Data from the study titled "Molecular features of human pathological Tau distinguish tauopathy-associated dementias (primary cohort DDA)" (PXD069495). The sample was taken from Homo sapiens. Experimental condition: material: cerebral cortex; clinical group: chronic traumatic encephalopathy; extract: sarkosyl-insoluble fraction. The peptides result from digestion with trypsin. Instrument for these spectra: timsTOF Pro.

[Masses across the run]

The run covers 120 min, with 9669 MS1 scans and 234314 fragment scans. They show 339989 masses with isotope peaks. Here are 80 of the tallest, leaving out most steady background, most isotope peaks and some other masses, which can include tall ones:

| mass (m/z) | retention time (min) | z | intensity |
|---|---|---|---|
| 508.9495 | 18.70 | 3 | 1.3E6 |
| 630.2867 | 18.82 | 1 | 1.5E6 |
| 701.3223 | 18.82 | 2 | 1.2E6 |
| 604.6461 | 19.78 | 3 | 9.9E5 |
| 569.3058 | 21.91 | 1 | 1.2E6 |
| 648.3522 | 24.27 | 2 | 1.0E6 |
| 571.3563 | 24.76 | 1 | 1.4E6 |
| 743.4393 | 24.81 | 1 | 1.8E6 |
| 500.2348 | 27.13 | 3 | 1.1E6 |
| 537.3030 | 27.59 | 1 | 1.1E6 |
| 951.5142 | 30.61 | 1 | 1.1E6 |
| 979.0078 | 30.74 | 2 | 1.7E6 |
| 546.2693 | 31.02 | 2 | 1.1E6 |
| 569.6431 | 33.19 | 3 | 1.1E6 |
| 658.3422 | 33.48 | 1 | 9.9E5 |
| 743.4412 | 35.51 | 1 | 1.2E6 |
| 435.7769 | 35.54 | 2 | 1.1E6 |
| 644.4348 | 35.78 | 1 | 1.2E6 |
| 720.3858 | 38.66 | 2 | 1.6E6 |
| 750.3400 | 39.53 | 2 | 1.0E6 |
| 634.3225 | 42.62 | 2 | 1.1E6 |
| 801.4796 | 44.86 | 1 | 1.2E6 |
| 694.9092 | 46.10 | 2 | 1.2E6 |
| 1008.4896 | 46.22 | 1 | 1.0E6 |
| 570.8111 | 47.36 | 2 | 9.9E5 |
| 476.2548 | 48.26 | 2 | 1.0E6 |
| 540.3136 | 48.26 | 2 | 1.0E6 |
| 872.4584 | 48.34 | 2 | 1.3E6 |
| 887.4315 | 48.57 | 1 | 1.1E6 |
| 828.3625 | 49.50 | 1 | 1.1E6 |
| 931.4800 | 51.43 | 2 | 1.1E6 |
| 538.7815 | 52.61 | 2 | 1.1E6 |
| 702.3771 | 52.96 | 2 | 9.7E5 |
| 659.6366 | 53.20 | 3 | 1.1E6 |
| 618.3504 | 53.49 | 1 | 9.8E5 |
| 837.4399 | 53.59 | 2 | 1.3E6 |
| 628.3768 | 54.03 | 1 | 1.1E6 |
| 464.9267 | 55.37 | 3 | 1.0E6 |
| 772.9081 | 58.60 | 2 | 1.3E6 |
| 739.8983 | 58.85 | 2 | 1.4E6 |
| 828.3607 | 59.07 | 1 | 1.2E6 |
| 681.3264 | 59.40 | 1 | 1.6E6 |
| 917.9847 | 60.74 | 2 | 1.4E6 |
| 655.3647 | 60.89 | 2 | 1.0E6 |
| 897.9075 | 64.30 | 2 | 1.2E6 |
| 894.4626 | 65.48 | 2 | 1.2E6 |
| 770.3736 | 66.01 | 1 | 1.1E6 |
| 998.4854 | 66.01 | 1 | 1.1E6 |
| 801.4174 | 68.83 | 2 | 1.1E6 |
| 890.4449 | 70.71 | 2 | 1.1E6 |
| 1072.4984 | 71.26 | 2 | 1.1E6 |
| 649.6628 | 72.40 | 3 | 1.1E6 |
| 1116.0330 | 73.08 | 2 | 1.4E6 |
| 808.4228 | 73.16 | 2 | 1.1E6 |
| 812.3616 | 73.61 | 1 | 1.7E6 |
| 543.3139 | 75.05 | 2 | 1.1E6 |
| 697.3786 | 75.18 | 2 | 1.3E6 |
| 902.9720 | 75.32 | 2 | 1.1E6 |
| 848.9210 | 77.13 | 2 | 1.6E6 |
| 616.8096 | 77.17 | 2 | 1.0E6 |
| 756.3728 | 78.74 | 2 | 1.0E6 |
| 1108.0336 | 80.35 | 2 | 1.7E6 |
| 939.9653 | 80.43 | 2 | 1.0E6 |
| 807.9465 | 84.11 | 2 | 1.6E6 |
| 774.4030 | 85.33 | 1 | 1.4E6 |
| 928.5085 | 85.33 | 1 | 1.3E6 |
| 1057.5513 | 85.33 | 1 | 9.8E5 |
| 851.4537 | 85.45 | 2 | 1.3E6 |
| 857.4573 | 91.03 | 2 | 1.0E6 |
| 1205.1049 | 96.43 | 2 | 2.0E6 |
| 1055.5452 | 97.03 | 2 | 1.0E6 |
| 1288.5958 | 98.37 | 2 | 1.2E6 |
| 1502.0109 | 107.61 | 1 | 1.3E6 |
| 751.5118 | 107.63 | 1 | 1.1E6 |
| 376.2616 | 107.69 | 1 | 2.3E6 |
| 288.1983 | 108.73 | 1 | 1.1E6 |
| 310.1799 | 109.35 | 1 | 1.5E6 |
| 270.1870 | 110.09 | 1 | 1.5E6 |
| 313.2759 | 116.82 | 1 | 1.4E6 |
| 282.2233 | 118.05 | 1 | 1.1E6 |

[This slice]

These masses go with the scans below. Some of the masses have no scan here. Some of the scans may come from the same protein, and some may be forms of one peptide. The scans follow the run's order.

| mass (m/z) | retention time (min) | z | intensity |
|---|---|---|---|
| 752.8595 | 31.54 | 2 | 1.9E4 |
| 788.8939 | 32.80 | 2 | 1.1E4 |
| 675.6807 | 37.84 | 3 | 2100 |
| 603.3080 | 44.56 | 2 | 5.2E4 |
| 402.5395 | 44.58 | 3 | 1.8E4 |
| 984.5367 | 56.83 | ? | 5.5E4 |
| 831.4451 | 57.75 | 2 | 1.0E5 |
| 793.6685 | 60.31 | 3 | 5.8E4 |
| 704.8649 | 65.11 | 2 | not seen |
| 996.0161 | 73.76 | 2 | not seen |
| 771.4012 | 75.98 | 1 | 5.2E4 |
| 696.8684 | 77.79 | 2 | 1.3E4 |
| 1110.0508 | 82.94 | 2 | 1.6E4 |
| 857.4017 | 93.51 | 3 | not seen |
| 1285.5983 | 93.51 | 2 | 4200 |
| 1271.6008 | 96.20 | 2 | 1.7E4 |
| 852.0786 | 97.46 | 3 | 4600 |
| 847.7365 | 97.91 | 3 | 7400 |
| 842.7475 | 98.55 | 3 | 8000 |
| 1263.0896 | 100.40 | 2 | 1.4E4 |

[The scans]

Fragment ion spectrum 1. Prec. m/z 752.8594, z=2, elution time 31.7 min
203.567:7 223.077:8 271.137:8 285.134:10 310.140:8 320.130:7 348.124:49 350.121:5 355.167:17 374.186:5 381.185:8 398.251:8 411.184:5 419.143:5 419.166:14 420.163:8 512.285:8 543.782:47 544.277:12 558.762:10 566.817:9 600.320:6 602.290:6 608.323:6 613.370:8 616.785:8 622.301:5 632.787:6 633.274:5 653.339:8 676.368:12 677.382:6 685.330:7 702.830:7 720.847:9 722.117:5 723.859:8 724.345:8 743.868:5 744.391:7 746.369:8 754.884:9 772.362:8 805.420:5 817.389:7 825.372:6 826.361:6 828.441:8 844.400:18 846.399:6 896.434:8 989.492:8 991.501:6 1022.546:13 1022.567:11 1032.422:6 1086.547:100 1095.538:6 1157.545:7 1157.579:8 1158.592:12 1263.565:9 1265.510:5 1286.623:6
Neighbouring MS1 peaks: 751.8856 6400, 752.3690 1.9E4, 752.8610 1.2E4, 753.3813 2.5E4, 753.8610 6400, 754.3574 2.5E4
Match: M[Oxidation]AEAPPSEAM[Oxidation]TLPK
ID confidence: 90%
Alternatives: none in contention
Protein: Microtubule-associated protein 2 (MAP2, P11137)
Peak labels:
  320.130 a3
  348.124 b3
  411.184 internal-PPSE
  419.166 b4
  543.782 y10^2
  676.368 y6
  805.420 y7
  828.441 y8-64
  989.492 y9
  1022.546 y10-64
  1086.547 y10
  1157.579 y11
  1158.592 y11+i
  1286.623 y12

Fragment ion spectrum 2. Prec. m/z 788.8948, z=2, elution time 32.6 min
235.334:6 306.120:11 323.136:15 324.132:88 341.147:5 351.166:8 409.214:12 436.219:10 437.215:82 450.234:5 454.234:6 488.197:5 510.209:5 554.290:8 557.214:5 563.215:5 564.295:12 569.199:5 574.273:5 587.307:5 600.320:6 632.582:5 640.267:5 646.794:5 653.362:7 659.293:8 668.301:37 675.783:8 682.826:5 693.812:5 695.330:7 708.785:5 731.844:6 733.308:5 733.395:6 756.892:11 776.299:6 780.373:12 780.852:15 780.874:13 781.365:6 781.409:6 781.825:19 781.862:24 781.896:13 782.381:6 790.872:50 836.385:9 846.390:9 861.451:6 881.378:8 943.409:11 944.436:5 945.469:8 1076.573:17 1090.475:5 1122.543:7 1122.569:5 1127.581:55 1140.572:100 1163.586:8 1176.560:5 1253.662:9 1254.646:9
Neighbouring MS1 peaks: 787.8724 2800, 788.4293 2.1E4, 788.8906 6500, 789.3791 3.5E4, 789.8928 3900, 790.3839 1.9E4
Match: DAHIPVVEEHVM[Oxidation]GK
ID confidence: 99%
Alternatives: none in contention
Protein: Microtubule-associated protein 2 (MAP2, P11137)
Peak labels:
  306.120 b3-18
  324.132 b3
  351.166 y3
  437.215 b4
  450.234 y4
  587.307 y5
  756.892 precursor-64^2
  780.373 precursor-17^2
  780.874 precursor-17^2+i
  861.451 b8
  944.436 y8
  1076.573 y10-64
  1122.569 y10-18
  1140.572 y10
  1253.662 y11

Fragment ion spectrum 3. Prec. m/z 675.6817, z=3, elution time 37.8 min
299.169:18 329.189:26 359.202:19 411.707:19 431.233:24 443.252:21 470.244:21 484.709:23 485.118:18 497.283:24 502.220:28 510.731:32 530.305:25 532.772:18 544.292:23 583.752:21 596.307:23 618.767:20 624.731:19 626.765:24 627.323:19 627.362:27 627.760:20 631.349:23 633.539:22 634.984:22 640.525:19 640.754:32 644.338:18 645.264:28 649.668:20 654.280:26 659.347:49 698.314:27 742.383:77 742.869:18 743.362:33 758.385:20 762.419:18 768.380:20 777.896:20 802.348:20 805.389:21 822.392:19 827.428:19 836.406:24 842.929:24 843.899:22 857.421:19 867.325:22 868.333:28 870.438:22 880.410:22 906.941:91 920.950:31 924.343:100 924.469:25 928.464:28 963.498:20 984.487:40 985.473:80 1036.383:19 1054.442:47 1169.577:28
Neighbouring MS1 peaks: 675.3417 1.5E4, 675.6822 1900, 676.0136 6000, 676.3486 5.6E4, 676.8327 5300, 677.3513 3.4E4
Match: VLEEEKEAINQE[Dehydrated]TVQQR
ID confidence: 80%
Alternatives: VLEEEKEAINQET[Dehydrated]VQQR, probability 5%
Protein: Microtubule-associated protein 2 (MAP2, P11137)
Peak labels (best match):
  299.169 internal-AIN
  431.233 y3
  530.305 y4
  631.349 y5
  742.383 y6
  777.896 y13^2
  857.421 b7
  870.438 y7
  906.941 y15^2
  928.464 b8
  963.498 y16^2
  984.487 y8

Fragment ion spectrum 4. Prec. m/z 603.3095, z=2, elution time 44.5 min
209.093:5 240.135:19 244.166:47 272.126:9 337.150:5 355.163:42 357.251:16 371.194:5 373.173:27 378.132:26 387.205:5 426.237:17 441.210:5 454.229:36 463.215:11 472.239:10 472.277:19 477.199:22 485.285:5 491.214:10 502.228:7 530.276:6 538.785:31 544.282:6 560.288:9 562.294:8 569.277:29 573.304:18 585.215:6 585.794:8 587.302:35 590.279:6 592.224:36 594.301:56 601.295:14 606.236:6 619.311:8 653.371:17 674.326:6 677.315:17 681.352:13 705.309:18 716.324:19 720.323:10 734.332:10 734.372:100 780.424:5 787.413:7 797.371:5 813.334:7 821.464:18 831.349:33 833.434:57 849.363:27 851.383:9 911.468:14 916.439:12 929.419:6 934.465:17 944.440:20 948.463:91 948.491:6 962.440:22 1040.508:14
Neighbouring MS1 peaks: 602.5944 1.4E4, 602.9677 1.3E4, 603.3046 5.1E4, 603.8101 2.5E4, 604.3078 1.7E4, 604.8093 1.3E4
Match: EKDVFDDIPK
ID confidence: 99%
Alternatives: none in contention
Protein: Microtubule-associated protein 2 (MAP2, P11137)
Peak labels:
  240.135 b2-18
  244.166 y2
  355.163 b3-18
  357.251 y3
  373.173 b3
  378.132 internal-FDD
  454.229 b4-18
  472.239 b4
  472.277 y4
  477.199 internal-DVFD
  491.214 internal-FDDI
  530.276 y9-17^2
  538.785 y9^2
  587.302 y5
  594.301 precursor-18^2
  601.295 b5-18
  619.311 b5
  716.324 b6-18
  734.332 b6
  734.372 y6
  831.349 b7-18
  833.434 y7
  849.363 b7
  944.440 b8-18
  948.463 y8
  962.440 b8

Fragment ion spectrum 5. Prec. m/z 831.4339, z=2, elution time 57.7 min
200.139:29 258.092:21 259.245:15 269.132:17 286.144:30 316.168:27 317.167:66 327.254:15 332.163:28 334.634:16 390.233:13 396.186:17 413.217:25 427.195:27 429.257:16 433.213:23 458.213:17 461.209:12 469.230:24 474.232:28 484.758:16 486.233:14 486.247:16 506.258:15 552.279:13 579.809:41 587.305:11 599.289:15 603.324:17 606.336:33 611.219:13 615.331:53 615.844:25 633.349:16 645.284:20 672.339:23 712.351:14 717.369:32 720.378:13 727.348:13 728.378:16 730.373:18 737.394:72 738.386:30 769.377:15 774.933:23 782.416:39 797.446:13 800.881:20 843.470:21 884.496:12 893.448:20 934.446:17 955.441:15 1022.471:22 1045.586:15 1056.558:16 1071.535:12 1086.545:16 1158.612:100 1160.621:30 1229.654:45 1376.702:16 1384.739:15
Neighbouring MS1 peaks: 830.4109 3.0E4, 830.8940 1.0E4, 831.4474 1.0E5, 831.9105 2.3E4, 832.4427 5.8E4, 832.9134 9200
Match: TSPFAPAFLQPDDKK
ID confidence: 99%
Alternatives: none in contention
Protein: Microtubule-associated protein 2 (MAP2, P11137)
Peak labels:
  286.144 b3
  316.168 internal-PFA
  332.163 internal-SPF
  390.233 y3
  413.217 internal-PFAP
  433.213 b4
  486.233 b5-18
  579.809 y10^2
  606.336 y11-18^2
  615.331 y11^2
  672.339 b7
  712.351 y6-18
  728.378 y13-18^2
  730.373 y6
  737.394 y13^2
  843.470 y7
  1158.612 y10
  1229.654 y11
  1376.702 y12

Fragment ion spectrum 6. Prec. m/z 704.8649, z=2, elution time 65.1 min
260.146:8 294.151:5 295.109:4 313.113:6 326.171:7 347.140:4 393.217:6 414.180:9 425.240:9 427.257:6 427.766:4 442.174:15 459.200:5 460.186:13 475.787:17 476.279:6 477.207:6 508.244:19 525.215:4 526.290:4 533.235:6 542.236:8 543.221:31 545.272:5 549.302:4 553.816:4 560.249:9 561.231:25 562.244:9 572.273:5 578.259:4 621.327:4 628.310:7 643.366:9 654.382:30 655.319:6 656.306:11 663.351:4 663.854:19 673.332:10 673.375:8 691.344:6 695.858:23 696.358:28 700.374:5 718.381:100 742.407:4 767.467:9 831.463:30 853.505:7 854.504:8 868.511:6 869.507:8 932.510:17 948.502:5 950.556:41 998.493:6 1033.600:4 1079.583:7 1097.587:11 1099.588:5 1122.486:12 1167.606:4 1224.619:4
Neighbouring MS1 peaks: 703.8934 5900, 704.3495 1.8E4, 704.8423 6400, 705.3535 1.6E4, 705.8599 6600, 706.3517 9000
Match: QGGSFTLPLDVM[Oxidation]K
ID confidence: 99%
Alternatives: none in contention
Protein: Microtubule-associated protein 2 (MAP2, P11137)
Peak labels:
  294.151 y2
  313.113 b4-17
  326.171 internal-PLD
  393.217 y3
  425.240 internal-PLDV
  459.200 b5-18
  460.186 b5-17
  477.207 b5
  508.244 y4
  560.249 b6-18
  561.231 b6-17
  572.273 internal-PLDVM[Oxidation]
  578.259 b6
  621.327 y5
  654.382 y6-64
  663.351 a7
  673.332 b7-18
  691.344 b7
  695.858 precursor-18^2
  696.358 precursor-18^2+i
  700.374 y6-18
  718.381 y6
  767.467 y7-64
  831.463 y7
  868.511 y8-64
  932.510 y8
  998.493 b10-18
  1079.583 y9

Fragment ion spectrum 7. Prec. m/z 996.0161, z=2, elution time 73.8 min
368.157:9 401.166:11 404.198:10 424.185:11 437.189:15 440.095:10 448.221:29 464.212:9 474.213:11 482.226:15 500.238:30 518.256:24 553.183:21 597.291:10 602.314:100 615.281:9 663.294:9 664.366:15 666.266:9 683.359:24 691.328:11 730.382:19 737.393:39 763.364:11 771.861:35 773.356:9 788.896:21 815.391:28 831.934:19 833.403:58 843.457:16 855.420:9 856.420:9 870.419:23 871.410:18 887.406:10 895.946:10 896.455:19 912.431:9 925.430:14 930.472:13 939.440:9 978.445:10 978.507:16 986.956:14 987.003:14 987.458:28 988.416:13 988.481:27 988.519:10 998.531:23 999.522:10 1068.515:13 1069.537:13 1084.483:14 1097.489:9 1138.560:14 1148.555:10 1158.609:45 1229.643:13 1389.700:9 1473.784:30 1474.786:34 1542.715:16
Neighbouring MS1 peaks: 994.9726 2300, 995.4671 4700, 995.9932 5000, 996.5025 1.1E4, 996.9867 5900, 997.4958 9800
Relative to scan 5, the neutral mass is about 329.16 Da heavier. The peaks in common include that scan's y6, y7, y10, y11 and y13^2.
Match: VTETSPFAPAFLQPDDKK
ID confidence: 90%
Alternatives: none in contention
Protein: Microtubule-associated protein 2 (MAP2, P11137)
Peak labels:
  500.238 b5-18
  518.256 b5
  597.291 b6-18
  602.314 y5
  730.382 y6
  737.393 y13^2
  815.391 b8-18
  833.403 b8
  843.457 y7
  895.946 y16^2
  896.455 y16^2+i
  912.431 b9-18
  930.472 b9
  987.003 precursor-18^2
  1148.555 b11
  1158.609 y10
  1229.643 y11
  1389.700 b13
  1473.784 y13
  1474.786 y13+i

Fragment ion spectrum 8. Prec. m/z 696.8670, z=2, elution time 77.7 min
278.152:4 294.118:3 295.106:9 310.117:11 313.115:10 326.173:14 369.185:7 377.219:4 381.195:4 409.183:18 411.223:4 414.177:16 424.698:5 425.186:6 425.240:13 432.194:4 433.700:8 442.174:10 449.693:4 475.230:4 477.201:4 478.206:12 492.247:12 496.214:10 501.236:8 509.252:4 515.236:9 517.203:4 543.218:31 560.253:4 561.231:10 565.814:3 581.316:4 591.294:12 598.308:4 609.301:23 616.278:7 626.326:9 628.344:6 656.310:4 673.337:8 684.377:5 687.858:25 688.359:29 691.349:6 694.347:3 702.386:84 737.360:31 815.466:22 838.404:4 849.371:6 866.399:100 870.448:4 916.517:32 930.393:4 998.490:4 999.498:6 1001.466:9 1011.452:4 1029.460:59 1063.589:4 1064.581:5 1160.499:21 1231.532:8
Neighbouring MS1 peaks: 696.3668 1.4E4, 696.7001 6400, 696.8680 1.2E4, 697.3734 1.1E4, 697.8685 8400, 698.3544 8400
Compared with scan 6, the neutral mass is about 16.00 Da lighter. Recurring here: that scan's b5 and b7. Shifted by that mass: that scan's y2 to 278.152, y3 to 377.219, y4 to 492.247, y6 to 702.386, y7 to 815.466.
Match: QGGSFTLPLDVMK
ID confidence: 99%
Alternatives: none in contention
Protein: Microtubule-associated protein 2 (MAP2, P11137)
Peak labels:
  278.152 y2
  313.115 b4-17
  326.173 internal-PLD
  377.219 y3
  425.240 internal-PLDV
  475.230 y4-17
  477.201 b5
  492.247 y4
  560.253 b6-18
  561.231 b6-17
  673.337 b7-18
  684.377 y6-18
  687.858 precursor-18^2
  688.359 precursor-17^2
  691.349 b7
  702.386 y6
  815.466 y7
  916.517 y8
  998.490 b10-18
  1063.589 y9

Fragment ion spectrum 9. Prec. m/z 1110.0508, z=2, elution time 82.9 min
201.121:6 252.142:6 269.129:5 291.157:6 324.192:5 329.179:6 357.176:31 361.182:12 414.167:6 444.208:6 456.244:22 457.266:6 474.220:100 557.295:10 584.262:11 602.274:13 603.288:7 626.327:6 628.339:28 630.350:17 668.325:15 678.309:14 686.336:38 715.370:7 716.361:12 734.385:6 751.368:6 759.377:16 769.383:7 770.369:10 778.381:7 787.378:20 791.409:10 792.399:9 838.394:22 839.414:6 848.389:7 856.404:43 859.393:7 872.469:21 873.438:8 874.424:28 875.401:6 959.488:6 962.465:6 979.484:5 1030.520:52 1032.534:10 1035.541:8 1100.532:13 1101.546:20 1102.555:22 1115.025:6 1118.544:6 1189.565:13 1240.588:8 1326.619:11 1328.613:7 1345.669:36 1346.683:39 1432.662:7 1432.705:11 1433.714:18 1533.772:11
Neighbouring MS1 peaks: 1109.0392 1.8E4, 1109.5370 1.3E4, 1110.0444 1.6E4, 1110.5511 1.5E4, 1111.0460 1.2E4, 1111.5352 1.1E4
Match: NEIVTETSPFAPAFLQPDDK
ID confidence: 99%
Alternatives: none in contention
Protein: Microtubule-associated protein 2 (MAP2, P11137)
Peak labels:
  329.179 a3
  357.176 b3
  456.244 b4
  474.220 y4
  557.295 b5
  584.262 y5-18
  602.274 y5
  668.325 b6-18
  686.336 b6
  715.370 y6
  769.383 b7-18
  770.369 b7-17
  787.378 b7
  856.404 b8-18
  873.438 y16-18^2
  874.424 b8
  979.484 y18-18^2
  1030.520 y9
  1100.532 b10-18
  1101.546 y10
  1102.555 y10+i
  1118.544 b10
  1189.565 b11
  1345.669 y12
  1346.683 y12+i
  1432.705 y13
  1433.714 y13+i
  1533.772 y14
Further peaks fit a co-eluting peptide: DLYANTVLSGGSTM[Oxidation]YPGIADR (2+, m/z 1109.04): y3 361.182, y6 628.339, b6 678.309, y7 791.409

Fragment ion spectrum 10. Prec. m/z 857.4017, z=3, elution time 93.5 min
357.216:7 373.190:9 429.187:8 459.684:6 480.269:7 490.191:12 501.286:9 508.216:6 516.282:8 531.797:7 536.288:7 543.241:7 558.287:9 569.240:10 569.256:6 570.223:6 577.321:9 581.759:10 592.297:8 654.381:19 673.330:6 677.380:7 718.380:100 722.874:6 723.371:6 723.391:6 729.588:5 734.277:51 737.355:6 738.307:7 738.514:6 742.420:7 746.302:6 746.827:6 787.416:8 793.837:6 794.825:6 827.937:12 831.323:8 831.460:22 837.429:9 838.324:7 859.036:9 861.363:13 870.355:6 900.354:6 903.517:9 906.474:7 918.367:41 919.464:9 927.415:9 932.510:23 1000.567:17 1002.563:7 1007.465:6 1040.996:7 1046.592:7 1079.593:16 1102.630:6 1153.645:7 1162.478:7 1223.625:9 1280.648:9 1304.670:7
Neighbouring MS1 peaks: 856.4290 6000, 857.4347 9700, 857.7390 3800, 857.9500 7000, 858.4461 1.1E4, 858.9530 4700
Match: [Formyl]-QFDSPMPSPFQGGSFTLPLDVM[Oxidation]K
ID confidence: 35%
Alternatives: none in contention
Protein: Microtubule-associated protein 2 (MAP2, P11137), if the peptide is right
Peak labels:
  654.381 y6-64
  718.380 y6
  734.277 b6
  831.323 b7
  831.460 y7
  900.354 b8-18
  918.367 b8
  932.510 y8
  1162.478 b10
  1223.625 y11
  1280.648 y12

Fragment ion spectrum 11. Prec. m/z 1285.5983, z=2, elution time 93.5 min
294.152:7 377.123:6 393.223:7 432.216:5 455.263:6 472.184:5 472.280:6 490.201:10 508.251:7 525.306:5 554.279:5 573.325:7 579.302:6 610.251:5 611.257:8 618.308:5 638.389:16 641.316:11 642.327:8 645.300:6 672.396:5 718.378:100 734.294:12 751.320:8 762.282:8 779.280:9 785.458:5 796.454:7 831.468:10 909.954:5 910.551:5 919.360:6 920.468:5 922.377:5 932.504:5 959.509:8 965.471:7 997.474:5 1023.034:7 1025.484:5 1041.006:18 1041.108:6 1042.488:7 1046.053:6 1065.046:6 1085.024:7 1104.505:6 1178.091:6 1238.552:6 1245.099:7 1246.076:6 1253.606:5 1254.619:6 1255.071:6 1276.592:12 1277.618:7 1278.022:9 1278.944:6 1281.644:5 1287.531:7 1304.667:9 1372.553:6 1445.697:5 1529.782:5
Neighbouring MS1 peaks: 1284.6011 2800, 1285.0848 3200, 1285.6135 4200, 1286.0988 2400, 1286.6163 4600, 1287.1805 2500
Match: [Formyl]-QFDSPMPSPFQGGSFTLPLDVM[Oxidation]K
ID confidence: 35%
Alternatives: none in contention
Protein: Microtubule-associated protein 2 (MAP2, P11137), if the peptide is right
Peak labels:
  294.152 y2
  393.223 y3
  508.251 y4
  718.378 y6
  734.294 b6
  831.468 y7
  909.954 y17-18^2
  932.504 y8
  1276.592 precursor-18^2

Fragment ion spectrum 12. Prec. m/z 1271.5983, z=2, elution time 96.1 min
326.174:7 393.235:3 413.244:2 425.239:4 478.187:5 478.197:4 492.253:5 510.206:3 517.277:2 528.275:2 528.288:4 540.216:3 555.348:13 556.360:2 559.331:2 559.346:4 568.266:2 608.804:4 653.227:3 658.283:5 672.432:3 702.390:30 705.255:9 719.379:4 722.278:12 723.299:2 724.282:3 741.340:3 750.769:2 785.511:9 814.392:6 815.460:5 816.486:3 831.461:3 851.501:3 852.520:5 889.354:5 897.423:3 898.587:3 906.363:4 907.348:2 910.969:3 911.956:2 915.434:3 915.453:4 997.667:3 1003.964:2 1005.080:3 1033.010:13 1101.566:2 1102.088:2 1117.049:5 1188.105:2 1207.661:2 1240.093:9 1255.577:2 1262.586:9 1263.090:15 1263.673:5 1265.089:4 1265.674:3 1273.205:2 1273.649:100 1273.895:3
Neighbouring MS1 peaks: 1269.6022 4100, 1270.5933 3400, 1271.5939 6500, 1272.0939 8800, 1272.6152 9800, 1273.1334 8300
Compared with scan 8, the neutral mass is about 1149.46 Da heavier. Recurring here: scan 8's y4, y6 and y7.
Match: QFDSPM[Oxidation]PSPFQGGSFTLPLDVMK
ID confidence: 90%
Alternatives: none in contention
Protein: Microtubule-associated protein 2 (MAP2, P11137)
Peak labels:
  326.174 internal-PLD
  425.239 internal-PLDV
  478.197 b4
  492.253 y4
  658.283 b6-64
  702.390 y6
  705.255 b6-17
  722.278 b6
  815.460 y7
  889.354 b8-17
  906.363 b8
  910.969 y17^2
  1033.010 y19^2
  1207.661 y11
  1262.586 precursor-18^2
  1263.090 precursor-17^2

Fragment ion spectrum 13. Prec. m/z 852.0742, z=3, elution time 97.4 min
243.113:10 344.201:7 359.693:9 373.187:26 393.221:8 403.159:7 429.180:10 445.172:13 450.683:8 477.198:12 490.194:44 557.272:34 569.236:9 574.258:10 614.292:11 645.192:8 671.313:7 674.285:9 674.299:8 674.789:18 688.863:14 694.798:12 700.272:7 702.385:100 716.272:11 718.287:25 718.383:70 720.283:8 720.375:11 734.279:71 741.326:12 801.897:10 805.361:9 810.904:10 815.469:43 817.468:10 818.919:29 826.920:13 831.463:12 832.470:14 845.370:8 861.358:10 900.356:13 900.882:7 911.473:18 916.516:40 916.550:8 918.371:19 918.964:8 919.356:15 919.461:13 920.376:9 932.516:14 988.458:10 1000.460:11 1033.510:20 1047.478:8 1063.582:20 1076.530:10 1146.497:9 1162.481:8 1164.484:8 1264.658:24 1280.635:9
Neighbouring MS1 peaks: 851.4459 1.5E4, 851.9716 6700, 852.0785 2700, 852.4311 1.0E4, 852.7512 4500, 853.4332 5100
Match: [Formyl]-QFDSPMPSPFQGGSFTLPLDVMK
ID confidence: 35%
Alternatives: none in contention
Protein: Microtubule-associated protein 2 (MAP2, P11137), if the peptide is right
Peak labels:
  373.187 internal-PFQ
  557.272 internal-PSPFQ
  574.258 internal-PFQGGS
  614.292 internal-PSPFQG
  702.385 y6
  716.272 b6-18
  734.279 b6
  815.469 y7
  818.919 y15^2
  900.356 b8-18
  916.516 y8
  918.371 b8
  1063.582 y9
  1162.481 b10
  1264.658 y12

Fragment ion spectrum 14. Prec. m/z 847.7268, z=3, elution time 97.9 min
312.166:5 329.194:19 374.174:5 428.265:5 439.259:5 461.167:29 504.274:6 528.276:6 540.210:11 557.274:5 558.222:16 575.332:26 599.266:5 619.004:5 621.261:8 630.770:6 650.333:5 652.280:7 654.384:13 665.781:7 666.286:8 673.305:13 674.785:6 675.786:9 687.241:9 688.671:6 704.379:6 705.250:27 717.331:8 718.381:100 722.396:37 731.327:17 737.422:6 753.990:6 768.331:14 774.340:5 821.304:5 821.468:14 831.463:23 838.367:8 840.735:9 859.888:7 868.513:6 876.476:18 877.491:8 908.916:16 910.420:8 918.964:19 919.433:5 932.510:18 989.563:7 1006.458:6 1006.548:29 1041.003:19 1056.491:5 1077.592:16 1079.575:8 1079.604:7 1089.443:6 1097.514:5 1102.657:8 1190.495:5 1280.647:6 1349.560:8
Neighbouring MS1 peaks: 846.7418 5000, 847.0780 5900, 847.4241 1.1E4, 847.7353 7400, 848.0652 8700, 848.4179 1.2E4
Relative to scan 6, the neutral mass is about 1132.44 Da heavier. The peaks in common include scan 6's y6, y7, y8 and y9.
Match: [Gln->pyro-Glu]-QFDSPM[Oxidation]PSPFQGGSFTLPLDVM[Oxidation]K
ID confidence: 90%
Alternatives: none in contention
Protein: Microtubule-associated protein 2 (MAP2, P11137)
Peak labels:
  461.167 b4
  540.210 b5-18
  557.274 internal-PSPFQ
  558.222 b5
  654.384 y6-64
  673.305 internal-PM[Oxidation]PSPF
  687.241 b6-18
  705.250 b6
  718.381 y6
  831.463 y7
  868.513 y8-64
  918.964 y17^2
  932.510 y8
  1041.003 y19^2
  1079.575 y9
  1280.647 y12
Further peaks fit a co-eluting peptide: DRYDAFC[Propionamide]FTSALAGQVFFVPGR (3+, m/z 846.74): y3 329.194, y5 575.332, b5 621.261, y6 722.396, b6 768.331, y7 821.468, y9 1006.548, b8 1089.443, b9 1190.495

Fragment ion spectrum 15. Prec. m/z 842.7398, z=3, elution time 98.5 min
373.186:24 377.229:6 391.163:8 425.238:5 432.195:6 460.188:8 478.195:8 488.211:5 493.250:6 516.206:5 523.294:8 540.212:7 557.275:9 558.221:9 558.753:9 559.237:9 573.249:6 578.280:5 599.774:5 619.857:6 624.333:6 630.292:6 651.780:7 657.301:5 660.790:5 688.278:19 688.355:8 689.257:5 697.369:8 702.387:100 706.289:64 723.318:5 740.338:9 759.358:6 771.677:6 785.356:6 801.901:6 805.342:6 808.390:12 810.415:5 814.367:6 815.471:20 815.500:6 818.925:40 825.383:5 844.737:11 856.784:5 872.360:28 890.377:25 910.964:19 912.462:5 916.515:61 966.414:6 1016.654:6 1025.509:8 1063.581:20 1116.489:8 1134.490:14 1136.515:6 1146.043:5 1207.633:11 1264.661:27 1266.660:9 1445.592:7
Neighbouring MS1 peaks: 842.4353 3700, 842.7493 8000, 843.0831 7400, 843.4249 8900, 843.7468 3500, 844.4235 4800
Against scan 12, this peptide measures about 15.98 Da lighter. Recurring here: that scan's b4, y6, y7 and y17^2. Shifted by that mass: that scan's b6 to 706.289, b8 to 890.377.
Match: QFDSPMPSPFQGGSFTLPLDVMK
ID confidence: 99%
Alternatives: none in contention
Protein: Microtubule-associated protein 2 (MAP2, P11137)
Peak labels:
  373.186 internal-PFQ
  377.229 y3
  391.163 b3
  425.238 internal-PLDV
  460.188 b4-18
  478.195 b4
  523.294 y9-18^2
  557.275 internal-PSPFQ
  558.221 b5-17
  688.278 b6-18
  688.355 y13-17^2
  689.257 b6-17
  702.387 y6
  706.289 b6
  810.415 y15-17^2
  815.471 y7
  818.925 y15^2
  872.360 b8-18
  890.377 b8
  910.964 y17^2
  916.515 y8
  1063.581 y9
  1116.489 b10-18
  1134.490 b10
  1207.633 y11
  1264.661 y12
  1445.592 b14-18

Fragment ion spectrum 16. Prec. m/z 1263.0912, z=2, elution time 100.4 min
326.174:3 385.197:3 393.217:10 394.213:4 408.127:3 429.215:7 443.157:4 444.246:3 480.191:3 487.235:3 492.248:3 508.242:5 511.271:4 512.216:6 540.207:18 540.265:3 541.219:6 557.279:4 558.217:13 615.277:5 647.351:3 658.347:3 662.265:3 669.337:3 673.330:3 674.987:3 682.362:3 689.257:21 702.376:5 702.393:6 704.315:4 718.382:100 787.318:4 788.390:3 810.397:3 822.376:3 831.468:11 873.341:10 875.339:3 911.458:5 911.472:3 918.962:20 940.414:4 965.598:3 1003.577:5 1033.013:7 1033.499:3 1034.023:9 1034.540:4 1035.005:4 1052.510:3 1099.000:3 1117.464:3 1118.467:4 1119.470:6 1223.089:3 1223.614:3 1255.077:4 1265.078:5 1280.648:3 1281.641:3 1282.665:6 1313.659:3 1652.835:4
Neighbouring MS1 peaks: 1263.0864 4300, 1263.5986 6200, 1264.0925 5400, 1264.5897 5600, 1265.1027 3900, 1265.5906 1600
Against scan 14, this peptide measures about 15.99 Da lighter. The peaks in common include scan 14's b5, y6, y7, y12 and y17^2. Moved by the same mass, divided by the ion's charge: that scan's b6 to 689.257, y19^2 to 1033.013.
Match: [Gln->pyro-Glu]-QFDSPMPSPFQGGSFTLPLDVM[Oxidation]K
ID confidence: 99%
Alternatives: none in contention
Protein: Microtubule-associated protein 2 (MAP2, P11137)
Peak labels:
  393.217 y3
  429.215 internal-PSPF
  443.157 b4-18
  444.246 y4-64
  508.242 y4
  540.207 b5-18
  558.217 b5
  689.257 b6
  718.382 y6
  831.468 y7
  873.341 b8
  918.962 y17^2
  1033.013 y19^2
  1117.464 b10
  1118.467 b10+i
  1223.614 y11
  1280.648 y12
  1281.641 y12+i
  1652.835 y15

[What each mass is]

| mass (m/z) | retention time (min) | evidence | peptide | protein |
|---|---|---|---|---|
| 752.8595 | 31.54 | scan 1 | M[Oxidation]AEAPPSEAM[Oxidation]TLPK | MAP2 |
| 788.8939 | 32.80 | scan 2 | DAHIPVVEEHVM[Oxidation]GK | MAP2 |
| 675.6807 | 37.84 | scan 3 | VLEEEKEAINQE[Dehydrated]TVQQR (site uncertain) | MAP2 |
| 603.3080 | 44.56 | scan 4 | EKDVFDDIPK | MAP2 |
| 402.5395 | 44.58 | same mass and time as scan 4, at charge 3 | EKDVFDDIPK | MAP2 |
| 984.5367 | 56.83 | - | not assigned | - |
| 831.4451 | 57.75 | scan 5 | TSPFAPAFLQPDDKK | MAP2 |
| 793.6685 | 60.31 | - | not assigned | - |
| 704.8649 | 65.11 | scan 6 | QGGSFTLPLDVM[Oxidation]K | MAP2 |
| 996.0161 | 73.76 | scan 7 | VTETSPFAPAFLQPDDKK | MAP2 |
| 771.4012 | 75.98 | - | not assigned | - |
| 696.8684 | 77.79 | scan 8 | QGGSFTLPLDVMK | MAP2 |
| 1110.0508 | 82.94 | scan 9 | NEIVTETSPFAPAFLQPDDK | MAP2 |
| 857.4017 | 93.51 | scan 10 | [Formyl]-QFDSPMPSPFQGGSFTLPLDVM[Oxidation]K (only a guess) | MAP2, if the peptide is right |
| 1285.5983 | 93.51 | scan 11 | [Formyl]-QFDSPMPSPFQGGSFTLPLDVM[Oxidation]K (only a guess) | MAP2, if the peptide is right |
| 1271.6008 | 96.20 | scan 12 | QFDSPM[Oxidation]PSPFQGGSFTLPLDVMK | MAP2 |
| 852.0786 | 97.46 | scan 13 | [Formyl]-QFDSPMPSPFQGGSFTLPLDVMK (only a guess) | MAP2, if the peptide is right |
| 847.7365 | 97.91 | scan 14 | [Gln->pyro-Glu]-QFDSPM[Oxidation]PSPFQGGSFTLPLDVM[Oxidation]K | MAP2 |
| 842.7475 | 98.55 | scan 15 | QFDSPMPSPFQGGSFTLPLDVMK | MAP2 |
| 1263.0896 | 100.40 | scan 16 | [Gln->pyro-Glu]-QFDSPMPSPFQGGSFTLPLDVM[Oxidation]K | MAP2 |

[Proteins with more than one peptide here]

- Scans 1, 2, 3, 4, 5, 6, 7, 8, 9, 12, 14, 15 and 16: 9 peptides of Microtubule-associated protein 2 (MAP2, P11137). These scans cover residues 294-303, 308-351 and 379-423 of its 1827 residues. Scans 10, 11 and 13 may belong here too.